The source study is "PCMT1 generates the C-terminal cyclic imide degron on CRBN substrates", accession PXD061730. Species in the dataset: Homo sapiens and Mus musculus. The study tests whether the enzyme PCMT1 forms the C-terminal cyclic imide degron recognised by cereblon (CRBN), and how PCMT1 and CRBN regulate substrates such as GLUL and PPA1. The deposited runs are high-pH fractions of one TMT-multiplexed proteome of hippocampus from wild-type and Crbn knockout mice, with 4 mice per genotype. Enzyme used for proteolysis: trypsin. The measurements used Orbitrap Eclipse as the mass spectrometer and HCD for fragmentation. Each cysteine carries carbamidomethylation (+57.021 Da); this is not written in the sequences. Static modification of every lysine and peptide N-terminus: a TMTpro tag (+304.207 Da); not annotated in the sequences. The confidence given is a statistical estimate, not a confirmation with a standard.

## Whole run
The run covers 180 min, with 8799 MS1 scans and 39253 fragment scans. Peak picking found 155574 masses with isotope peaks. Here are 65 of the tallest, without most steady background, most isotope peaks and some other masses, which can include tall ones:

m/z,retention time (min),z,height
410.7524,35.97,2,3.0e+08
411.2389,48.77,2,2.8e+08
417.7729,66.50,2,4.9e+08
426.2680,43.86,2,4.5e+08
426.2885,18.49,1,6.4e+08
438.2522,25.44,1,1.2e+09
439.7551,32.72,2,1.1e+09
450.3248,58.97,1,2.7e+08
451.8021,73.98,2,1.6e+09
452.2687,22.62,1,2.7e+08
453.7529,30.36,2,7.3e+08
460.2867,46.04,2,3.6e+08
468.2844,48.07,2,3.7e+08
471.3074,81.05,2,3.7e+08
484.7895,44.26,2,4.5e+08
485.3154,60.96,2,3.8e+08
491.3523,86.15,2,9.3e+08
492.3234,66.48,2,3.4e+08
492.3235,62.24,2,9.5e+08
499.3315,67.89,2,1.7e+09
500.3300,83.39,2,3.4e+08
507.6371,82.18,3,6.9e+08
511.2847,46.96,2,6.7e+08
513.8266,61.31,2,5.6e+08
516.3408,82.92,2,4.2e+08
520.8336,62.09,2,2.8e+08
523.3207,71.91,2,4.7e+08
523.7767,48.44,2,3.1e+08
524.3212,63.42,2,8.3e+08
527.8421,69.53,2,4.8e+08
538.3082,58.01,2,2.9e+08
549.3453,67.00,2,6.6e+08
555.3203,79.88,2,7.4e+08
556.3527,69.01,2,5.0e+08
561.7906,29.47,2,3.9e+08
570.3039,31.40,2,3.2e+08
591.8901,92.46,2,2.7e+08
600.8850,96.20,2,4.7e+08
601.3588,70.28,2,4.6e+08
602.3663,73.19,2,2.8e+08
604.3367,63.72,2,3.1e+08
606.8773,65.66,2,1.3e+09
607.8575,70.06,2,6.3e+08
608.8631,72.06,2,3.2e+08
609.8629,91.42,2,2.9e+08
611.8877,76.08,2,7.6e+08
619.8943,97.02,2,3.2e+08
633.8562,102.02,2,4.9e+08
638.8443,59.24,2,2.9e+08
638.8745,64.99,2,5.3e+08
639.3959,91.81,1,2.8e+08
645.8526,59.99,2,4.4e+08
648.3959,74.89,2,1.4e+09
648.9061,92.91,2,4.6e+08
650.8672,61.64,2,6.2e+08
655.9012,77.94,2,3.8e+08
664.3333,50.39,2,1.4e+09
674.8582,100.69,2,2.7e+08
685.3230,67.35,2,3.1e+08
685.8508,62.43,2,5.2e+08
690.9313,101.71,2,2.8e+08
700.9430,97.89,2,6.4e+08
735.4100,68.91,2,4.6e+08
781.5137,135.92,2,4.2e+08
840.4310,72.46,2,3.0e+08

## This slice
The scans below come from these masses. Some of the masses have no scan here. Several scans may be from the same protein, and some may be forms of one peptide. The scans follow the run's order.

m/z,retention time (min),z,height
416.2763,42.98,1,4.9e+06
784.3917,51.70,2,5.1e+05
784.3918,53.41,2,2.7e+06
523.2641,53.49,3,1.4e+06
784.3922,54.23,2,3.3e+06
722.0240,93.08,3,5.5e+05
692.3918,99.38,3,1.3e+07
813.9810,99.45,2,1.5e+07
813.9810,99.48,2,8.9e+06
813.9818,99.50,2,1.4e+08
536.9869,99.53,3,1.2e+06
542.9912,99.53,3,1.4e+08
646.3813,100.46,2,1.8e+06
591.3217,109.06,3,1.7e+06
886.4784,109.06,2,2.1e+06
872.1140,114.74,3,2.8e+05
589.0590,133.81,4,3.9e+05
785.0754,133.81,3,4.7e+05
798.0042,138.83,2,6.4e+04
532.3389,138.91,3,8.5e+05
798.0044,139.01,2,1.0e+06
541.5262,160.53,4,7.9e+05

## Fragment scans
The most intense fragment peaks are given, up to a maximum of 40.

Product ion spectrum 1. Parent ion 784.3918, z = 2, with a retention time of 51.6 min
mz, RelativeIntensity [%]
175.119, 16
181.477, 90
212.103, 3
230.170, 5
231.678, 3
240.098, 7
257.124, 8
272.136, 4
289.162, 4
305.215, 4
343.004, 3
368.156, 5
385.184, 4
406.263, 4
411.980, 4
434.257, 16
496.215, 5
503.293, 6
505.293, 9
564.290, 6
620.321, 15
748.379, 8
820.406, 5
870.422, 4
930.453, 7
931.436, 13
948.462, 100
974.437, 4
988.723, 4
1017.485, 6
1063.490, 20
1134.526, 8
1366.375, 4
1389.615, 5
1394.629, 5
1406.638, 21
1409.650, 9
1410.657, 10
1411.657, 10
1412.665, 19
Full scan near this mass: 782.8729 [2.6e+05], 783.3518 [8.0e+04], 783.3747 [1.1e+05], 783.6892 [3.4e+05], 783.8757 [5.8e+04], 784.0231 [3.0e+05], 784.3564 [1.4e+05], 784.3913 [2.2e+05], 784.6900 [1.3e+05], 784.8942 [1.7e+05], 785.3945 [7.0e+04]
Hits:
* EAN(deam)QQQQFNR (99%)
Protein: Spectrin alpha chain, non-erythrocytic 1 (Sptan1, P16546)
Peak identities:
y1	175.119
internal QQ	257.124
y2-NH3	272.136
y2	289.162
tag ion	305.215
internal QQQ	385.184
a1	406.263
b1	434.257
b2	505.293
y4	564.290
b3	620.321
b4	748.379
y6	820.406
y7-NH3	931.436
y7	948.462
y8	1063.490
y9	1134.526

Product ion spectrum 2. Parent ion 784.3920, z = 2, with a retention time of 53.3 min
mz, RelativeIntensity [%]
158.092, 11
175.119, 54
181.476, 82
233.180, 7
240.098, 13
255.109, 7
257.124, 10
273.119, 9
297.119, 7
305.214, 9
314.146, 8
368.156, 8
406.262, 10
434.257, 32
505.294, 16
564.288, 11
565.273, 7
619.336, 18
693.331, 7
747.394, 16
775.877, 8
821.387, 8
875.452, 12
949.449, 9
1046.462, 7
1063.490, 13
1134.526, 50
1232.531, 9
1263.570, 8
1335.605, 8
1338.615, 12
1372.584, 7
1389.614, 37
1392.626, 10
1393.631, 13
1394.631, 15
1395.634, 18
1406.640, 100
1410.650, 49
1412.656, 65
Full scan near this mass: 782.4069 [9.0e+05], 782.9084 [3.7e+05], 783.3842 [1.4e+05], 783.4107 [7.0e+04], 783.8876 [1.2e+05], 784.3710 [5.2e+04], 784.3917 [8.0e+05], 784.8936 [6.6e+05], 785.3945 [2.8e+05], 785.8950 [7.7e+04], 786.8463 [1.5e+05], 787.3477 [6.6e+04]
Same precursor as scan 1, but 2 min later. A modification may sit on another residue here, which would move the fragments between the two sites. The peaks in common include scan 1's b1, b2, y1, y8 and y9.
Hits:
* EANQQQQFN(deam)R (95%)
Protein: Spectrin alpha chain, non-erythrocytic 1 (Sptan1, P16546)
Peak identities:
y1-NH3	158.092
y1	175.119
y2-NH3	273.119
tag ion	305.214
internal ANQ	314.146
a1	406.262
b1	434.257
b2	505.294
y4	565.273
b3	619.336
y5	693.331
b4	747.394
p-NH3++	775.877
y6	821.387
b5	875.452
y7	949.449
y8-NH3	1046.462
y8	1063.490
y9	1134.526

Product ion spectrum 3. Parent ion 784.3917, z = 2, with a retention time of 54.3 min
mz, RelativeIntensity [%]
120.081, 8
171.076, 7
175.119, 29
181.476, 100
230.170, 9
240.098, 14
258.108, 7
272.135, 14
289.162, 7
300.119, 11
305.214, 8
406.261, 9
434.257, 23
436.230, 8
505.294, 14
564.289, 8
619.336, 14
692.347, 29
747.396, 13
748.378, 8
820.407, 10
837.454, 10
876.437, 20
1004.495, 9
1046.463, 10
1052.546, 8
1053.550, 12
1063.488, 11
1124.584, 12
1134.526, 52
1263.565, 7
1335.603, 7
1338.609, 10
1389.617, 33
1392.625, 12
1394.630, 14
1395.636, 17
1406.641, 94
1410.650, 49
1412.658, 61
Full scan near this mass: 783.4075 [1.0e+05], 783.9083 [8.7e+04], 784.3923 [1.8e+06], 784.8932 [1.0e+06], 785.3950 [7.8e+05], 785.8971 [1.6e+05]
The same precursor as scan 1, but 3 min later. A modification may sit on another residue here, which would move the fragments between the two sites. Recurring here: scan 1's b2, b4, y1, y2, y4, y6, y8 and y9.
Hits:
* EANQ(deam)QQQFNR (80%)
* EANQQ(deam)QQFNR (15%)
Too few site-determining ions to place the modification firmly.
Protein: Spectrin alpha chain, non-erythrocytic 1 (Sptan1, P16546)
Peak identities for the first candidate:
Imm-F	120.081
y1	175.119
y2-NH3	272.135
y2	289.162
tag ion	305.214
a1	406.261
b1	434.257
y3	436.230
b2	505.294
y4	564.289
b3	619.336
y5	692.347
b4	748.378
y6	820.407
b5	876.437
b6	1004.495
y8-NH3	1046.463
y8	1063.488
y9	1134.526

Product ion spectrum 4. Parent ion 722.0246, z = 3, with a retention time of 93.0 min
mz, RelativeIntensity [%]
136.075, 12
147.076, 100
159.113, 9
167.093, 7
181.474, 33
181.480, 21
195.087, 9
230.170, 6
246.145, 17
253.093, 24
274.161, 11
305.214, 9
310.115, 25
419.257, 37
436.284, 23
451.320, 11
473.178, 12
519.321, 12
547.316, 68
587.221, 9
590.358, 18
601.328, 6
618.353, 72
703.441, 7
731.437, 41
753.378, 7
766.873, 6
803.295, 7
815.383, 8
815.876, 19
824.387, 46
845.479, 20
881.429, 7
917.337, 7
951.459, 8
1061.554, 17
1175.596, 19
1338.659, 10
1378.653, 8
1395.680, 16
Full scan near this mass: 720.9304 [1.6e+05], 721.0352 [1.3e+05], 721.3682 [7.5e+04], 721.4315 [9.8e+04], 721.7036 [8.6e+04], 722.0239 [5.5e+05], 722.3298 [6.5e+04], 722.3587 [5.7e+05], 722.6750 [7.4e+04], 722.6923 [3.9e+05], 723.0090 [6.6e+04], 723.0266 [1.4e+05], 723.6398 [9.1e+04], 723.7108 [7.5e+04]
Hits:
* NQALNTDNYGHDLASVQ (99%)
Protein: Spectrin alpha chain, non-erythrocytic 1 (Sptan1, P16546)
Peak identities:
Imm-Y	136.075
y1	147.076
internal GH-CO	167.093
internal GH	195.087
y2	246.145
internal HD	253.093
tag ion	305.214
internal GHD	310.115
b1	419.257
internal YGHD	473.178
a2	519.321
b2	547.316
a3	590.358
b3-NH3	601.328
b3	618.353
a4	703.441
b4	731.437
b11++	766.873
b12-H2O++	815.383
b12-NH3++	815.876
b12++	824.387
b5	845.479
b15-NH3++	951.459
b7	1061.554
b8	1175.596
b9	1338.659
b10-NH3	1378.653
b10	1395.680

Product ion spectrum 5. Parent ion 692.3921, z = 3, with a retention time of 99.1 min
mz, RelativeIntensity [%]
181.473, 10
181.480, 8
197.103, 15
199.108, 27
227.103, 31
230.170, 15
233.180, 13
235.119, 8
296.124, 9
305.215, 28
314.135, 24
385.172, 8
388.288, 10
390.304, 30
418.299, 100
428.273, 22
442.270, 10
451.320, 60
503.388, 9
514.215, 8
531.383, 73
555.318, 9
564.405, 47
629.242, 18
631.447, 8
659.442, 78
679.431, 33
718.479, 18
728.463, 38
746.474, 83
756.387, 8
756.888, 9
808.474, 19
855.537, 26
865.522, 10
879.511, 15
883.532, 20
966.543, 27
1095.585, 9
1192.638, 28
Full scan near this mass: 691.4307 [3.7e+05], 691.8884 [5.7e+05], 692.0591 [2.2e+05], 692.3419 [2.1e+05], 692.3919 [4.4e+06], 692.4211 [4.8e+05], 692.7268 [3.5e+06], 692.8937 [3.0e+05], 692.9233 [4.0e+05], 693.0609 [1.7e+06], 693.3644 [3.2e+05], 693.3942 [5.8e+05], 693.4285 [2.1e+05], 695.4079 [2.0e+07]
Hits:
* LIQSHPESAEDLK (99%)
Protein: Spectrin alpha chain, non-erythrocytic 1 (Sptan1, P16546)
Peak identities:
internal PE-CO	199.108
internal PE	227.103
internal HP	235.119
internal PES-H2O	296.124
tag ion	305.215
internal PES	314.135
internal PESA	385.172
a1	390.304
b1	418.299
b5++	442.270
y1	451.320
a2	503.388
internal PESAE	514.215
b2	531.383
b7++	555.318
y2	564.405
internal PESAED	629.242
a3	631.447
b3	659.442
y3	679.431
a4	718.479
b4-H2O	728.463
b4	746.474
b11++	756.387
b11++ 13C	756.888
y4	808.474
a5	855.537
b5-H2O	865.522
y5	879.511
b5	883.532
y6	966.543
y7	1095.585
y8	1192.638

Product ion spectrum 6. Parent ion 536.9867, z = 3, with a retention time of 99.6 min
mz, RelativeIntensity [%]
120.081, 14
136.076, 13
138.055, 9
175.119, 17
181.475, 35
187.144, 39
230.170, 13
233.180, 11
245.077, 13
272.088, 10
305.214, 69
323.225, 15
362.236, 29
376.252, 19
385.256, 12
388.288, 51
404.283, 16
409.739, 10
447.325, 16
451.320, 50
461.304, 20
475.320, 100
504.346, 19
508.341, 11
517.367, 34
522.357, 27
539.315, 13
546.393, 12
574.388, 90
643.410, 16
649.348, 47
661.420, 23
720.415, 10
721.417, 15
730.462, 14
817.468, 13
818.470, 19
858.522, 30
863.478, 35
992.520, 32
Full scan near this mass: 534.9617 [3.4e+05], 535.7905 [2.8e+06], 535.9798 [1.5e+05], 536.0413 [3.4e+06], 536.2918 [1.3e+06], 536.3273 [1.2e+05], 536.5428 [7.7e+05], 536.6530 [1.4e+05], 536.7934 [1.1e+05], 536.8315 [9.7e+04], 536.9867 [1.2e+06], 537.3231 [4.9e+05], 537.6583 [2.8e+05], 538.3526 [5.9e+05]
Hits:
* GLVSSDE(-h2o)LAK (45%)
* GLVSS(-h2o)DELAK (10%)
* other (45%)
Too few site-determining ions to place the modification firmly.
Protein: Spectrin alpha chain, non-erythrocytic 1 (Sptan1, P16546), if the peptide is right
Peak identities for the first candidate:
tag ion	305.214
b1	362.236
a2	447.325
y1	451.320
b2	475.320
y2-H2O	504.346
y2	522.357
a3	546.393
b3	574.388
b4-H2O	643.410
b4	661.420
b6	863.478

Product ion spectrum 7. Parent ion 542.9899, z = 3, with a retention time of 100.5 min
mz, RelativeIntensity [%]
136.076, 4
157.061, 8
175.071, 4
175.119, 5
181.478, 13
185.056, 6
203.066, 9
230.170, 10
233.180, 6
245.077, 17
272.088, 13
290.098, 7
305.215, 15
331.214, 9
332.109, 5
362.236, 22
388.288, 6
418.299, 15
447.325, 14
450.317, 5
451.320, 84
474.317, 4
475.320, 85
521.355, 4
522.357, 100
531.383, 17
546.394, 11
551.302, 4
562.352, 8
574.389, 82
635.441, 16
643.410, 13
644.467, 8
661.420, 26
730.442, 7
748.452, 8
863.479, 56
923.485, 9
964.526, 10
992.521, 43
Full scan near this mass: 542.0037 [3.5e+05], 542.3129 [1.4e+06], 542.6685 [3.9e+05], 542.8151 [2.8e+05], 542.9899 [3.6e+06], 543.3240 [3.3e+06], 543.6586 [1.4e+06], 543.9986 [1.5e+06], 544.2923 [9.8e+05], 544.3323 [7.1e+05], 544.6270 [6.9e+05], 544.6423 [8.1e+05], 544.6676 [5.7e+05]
Hits:
* GLVSSDELAK (99%)
Protein: Spectrin alpha chain, non-erythrocytic 1 (Sptan1, P16546)
Peak identities:
internal SS-H2O	157.061
internal SS	175.071
internal SD-H2O	185.056
internal SD	203.066
internal DE	245.077
internal SSD-H2O	272.088
internal SSD	290.098
tag ion	305.215
internal SDE	332.109
b1	362.236
a2	447.325
y1	451.320
b2	475.320
y2	522.357
a3	546.394
b3	574.389
y3	635.441
b4-H2O	643.410
b4	661.420
b5-H2O	730.442
b5	748.452
b6	863.479
a7	964.526
b7	992.521

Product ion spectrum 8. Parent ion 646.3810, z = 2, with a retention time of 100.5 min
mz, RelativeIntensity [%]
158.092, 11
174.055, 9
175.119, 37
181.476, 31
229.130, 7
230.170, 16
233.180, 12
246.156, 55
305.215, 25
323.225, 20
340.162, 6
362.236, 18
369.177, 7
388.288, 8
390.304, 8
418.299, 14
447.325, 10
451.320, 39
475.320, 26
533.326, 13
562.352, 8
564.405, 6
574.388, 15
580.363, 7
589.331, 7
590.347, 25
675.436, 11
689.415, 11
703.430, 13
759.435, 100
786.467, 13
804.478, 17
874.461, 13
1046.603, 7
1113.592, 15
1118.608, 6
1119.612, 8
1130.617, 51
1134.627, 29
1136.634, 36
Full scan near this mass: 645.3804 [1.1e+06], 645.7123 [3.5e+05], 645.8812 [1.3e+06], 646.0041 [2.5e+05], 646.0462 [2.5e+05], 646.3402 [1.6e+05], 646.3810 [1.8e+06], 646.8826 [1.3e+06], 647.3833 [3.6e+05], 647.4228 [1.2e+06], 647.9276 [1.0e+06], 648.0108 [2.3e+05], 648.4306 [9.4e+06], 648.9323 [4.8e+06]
Hits:
* IDGITIQ(deam)AR (99%)
Protein: Spectrin alpha chain, non-erythrocytic 1 (Sptan1, P16546)
Peak identities:
y1-NH3	158.092
y1	175.119
y2-NH3	229.130
y2	246.156
tag ion	305.215
a1	390.304
b1	418.299
b2	533.326
a3	562.352
y5	589.331
b3	590.347
a4	675.436
b4	703.430
y7	759.435
b5-H2O	786.467
b5	804.478
y8	874.461
b7	1046.603

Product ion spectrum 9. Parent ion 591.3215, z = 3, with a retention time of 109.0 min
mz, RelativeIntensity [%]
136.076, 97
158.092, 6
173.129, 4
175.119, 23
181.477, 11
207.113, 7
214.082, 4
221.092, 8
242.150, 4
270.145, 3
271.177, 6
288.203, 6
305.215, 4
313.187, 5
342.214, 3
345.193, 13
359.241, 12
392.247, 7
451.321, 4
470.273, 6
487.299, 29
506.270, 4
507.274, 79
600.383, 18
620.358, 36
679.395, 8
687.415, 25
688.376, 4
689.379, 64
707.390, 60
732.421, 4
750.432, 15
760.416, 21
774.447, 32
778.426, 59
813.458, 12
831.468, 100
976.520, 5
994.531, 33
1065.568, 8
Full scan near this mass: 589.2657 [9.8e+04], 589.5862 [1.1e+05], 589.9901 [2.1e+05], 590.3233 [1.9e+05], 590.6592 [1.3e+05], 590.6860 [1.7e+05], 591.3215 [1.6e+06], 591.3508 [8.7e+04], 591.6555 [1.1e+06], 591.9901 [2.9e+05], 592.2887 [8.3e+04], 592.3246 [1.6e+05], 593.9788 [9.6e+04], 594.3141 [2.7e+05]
Hits:
* SDLSAYGSSIQALR (99%)
Protein: Spectrin alpha chain, non-erythrocytic 1 (Sptan1, P16546)
Peak identities:
Imm-Y	136.076
y1-NH3	158.092
y1	175.119
internal YG	221.092
internal IQ	242.150
y2-NH3	271.177
y2	288.203
tag ion	305.215
internal IQA	313.187
y3-NH3	342.214
y3	359.241
b1	392.247
y4-NH3	470.273
y4	487.299
b2	507.274
y5	600.383
b3	620.358
a4	679.395
y6	687.415
b4-H2O	689.379
b4	707.390
a5	750.432
b5-H2O	760.416
y7	774.447
b5	778.426
y8-H2O	813.458
y8	831.468
y9-H2O	976.520
y9	994.531
y10	1065.568

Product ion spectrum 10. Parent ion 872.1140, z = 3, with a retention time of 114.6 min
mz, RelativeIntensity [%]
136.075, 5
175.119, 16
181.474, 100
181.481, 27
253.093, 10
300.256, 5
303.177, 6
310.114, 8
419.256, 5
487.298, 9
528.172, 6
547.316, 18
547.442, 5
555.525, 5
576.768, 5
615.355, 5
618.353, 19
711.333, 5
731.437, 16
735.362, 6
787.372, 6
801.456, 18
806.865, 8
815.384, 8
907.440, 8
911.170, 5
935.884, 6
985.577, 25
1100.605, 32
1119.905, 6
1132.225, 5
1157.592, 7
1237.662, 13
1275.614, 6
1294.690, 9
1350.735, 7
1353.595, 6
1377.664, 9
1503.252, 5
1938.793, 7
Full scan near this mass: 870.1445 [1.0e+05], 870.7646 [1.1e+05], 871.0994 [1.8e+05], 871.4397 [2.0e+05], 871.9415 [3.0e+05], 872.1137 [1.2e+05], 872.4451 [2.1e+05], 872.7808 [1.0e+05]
Relative to scan 4, the neutral mass is about 450.27 Da heavier. The peaks in common include that scan's b1, b2, b3 and b4.
Hits:
* NQALNT(-h2o)DNYGHDLASVQALQR (60%)
* NQALNTD(-h2o)NYGHDLASVQALQR (30%)
* other (10%)
Too few site-determining ions to place the modification firmly.
Protein: Spectrin alpha chain, non-erythrocytic 1 (Sptan1, P16546)
Peak identities for the first candidate:
Imm-Y	136.075
y1	175.119
internal HD	253.093
y2	303.177
internal GHD	310.114
b1	419.256
y4	487.298
b2	547.316
y5	615.355
b3	618.353
b4	731.437
y7	801.456
b12-NH3++	806.865
b12++	815.384
b14++	907.440
y9	985.577
y10	1100.605
b8	1157.592
y11	1237.662
y12	1294.690
b10	1377.664

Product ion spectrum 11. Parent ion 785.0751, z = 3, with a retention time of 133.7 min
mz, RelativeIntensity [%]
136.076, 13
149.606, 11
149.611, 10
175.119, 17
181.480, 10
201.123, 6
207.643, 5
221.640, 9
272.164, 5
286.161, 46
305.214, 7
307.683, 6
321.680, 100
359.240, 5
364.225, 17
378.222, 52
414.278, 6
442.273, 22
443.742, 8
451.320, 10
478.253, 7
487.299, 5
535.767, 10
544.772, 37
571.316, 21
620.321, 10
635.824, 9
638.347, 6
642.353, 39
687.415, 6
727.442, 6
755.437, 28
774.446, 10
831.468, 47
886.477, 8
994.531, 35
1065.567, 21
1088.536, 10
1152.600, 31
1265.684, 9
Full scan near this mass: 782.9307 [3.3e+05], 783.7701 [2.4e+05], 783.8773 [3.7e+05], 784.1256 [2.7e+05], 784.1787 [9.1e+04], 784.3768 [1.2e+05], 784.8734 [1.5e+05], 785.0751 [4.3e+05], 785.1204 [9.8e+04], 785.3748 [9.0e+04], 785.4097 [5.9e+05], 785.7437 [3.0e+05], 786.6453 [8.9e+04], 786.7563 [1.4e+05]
Relative to scan 9, the neutral mass is about 581.26 Da heavier. The peaks in common include scan 9's y1, y3, y4, y6, y7, y8, y9 and y10. Shifted by that mass: scan 9's b2 to 1088.536 (b7 here).
Hits:
* HEALMSDLSAYGSSIQALR (99%)
Protein: Spectrin alpha chain, non-erythrocytic 1 (Sptan1, P16546)
Peak identities:
Imm-Y	136.076
y1	175.119
internal LS	201.123
b1++	221.640
b2++	286.161
tag ion	305.214
b3++	321.680
y3	359.240
b4++	378.222
a1	414.278
b1	442.273
b5++	443.742
b6-H2O++	478.253
y4	487.299
b7-H2O++	535.767
b7++	544.772
b2	571.316
b9-H2O++	635.824
b3	642.353
y6	687.415
a4	727.442
b4	755.437
y7	774.446
y8	831.468
b5	886.477
y9	994.531
y10	1065.567
b7	1088.536
y11	1152.600
y12	1265.684

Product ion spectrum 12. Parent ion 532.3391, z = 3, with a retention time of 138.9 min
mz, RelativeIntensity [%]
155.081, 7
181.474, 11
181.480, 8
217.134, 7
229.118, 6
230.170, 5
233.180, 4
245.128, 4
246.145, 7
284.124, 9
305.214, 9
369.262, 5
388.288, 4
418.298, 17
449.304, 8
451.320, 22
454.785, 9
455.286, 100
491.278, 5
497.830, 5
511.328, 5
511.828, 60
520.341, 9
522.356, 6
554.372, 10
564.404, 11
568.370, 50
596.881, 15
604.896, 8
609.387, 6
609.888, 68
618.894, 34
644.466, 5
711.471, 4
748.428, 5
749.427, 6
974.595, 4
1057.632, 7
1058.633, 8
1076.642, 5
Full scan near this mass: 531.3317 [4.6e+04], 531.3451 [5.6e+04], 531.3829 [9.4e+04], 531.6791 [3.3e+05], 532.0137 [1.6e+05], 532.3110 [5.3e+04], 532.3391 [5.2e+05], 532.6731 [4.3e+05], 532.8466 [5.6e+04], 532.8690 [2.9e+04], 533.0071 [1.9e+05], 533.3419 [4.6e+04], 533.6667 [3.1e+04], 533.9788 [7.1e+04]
Hits:
* KGDILTLLN (99%)
Protein: Spectrin alpha chain, non-erythrocytic 1 (Sptan1, P16546)
Peak identities:
y2-NH3	229.118
y2	246.145
tag ion	305.214
b1++	369.262
b3++	455.286
b4++	511.828
b5++	568.370
b6-H2O++	609.888
b6++	618.894

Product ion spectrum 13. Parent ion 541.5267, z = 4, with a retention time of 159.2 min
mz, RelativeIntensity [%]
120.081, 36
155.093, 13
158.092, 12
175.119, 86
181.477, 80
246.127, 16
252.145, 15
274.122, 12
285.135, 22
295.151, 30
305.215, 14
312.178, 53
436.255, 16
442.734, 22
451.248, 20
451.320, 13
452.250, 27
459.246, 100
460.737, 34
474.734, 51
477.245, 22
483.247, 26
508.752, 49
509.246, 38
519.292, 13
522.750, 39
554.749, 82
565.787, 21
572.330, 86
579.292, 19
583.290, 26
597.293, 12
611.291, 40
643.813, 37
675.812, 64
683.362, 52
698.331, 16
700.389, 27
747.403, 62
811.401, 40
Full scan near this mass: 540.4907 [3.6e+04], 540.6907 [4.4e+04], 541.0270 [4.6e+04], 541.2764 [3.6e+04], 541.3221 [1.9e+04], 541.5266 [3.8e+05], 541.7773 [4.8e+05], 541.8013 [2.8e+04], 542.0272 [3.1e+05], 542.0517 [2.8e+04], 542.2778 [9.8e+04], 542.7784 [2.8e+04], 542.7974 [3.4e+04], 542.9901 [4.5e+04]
Hits:
* MM(ox)LDHCLELQLFHR (60%)
* M(ox)MLDHCLELQLFHR (35%)
Too few site-determining ions to place the modification firmly.
Protein: Spectrin alpha chain, non-erythrocytic 1 (Sptan1, P16546)
Peak identities for the first candidate:
Imm-F	120.081
y1-NH3	158.092
y1	175.119
internal CL-CO	246.127
internal CL	274.122
internal FH	285.135
y2-NH3	295.151
tag ion	305.215
y2	312.178
b1	436.255
y3	459.246
b5++	474.734
b2-CH4SO	519.292
b6++	554.749
y4	572.330
b2	583.290
b7++	611.291
b8++	675.812
y5-NH3	683.362
y5	700.389
b4-CH4SO	747.403
b4	811.401

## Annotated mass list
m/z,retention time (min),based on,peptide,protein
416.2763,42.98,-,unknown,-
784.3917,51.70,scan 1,EAN(deam)QQQQFNR,Sptan1
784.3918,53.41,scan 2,EANQQQQFN(deam)R,Sptan1
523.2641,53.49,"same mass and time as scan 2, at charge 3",EANQQQQFN(deam)R,Sptan1
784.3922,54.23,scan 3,EANQ(deam)QQQFNR (site uncertain),Sptan1
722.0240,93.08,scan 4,NQALNTDNYGHDLASVQ,Sptan1
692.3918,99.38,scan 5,LIQSHPESAEDLK,Sptan1
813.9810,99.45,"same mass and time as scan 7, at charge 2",GLVSSDELAK,Sptan1
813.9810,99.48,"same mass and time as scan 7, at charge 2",GLVSSDELAK,Sptan1
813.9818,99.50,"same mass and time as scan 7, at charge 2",GLVSSDELAK,Sptan1
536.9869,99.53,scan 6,GLVSSDE(-h2o)LAK (only a guess),"Sptan1, if the peptide is right"
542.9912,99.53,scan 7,GLVSSDELAK,Sptan1
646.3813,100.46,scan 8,IDGITIQ(deam)AR,Sptan1
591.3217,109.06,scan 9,SDLSAYGSSIQALR,Sptan1
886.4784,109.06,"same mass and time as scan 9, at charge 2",SDLSAYGSSIQALR,Sptan1
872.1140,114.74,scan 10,NQALNT(-h2o)DNYGHDLASVQALQR (site uncertain),Sptan1
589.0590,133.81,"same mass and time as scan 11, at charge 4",HEALMSDLSAYGSSIQALR,Sptan1
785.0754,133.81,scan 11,HEALMSDLSAYGSSIQALR,Sptan1
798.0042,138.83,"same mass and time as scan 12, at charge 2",KGDILTLLN,Sptan1
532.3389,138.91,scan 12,KGDILTLLN,Sptan1
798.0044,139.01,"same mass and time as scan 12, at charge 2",KGDILTLLN,Sptan1
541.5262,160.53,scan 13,MM(ox)LDHCLELQLFHR (site uncertain),Sptan1

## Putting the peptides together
- Scans 1, 2, 3, 4, 5, 7, 8, 9, 10, 11, 12 and 13: 10 peptides of Spectrin alpha chain, non-erythrocytic 1 (Sptan1, P16546). These scans cover residues 676-685, 734-742, 932-950, 990-998, 1253-1273, 1299-1311, 1360-1369 and 1439-1452 of its 2472 residues. Scan 6 may belong here too.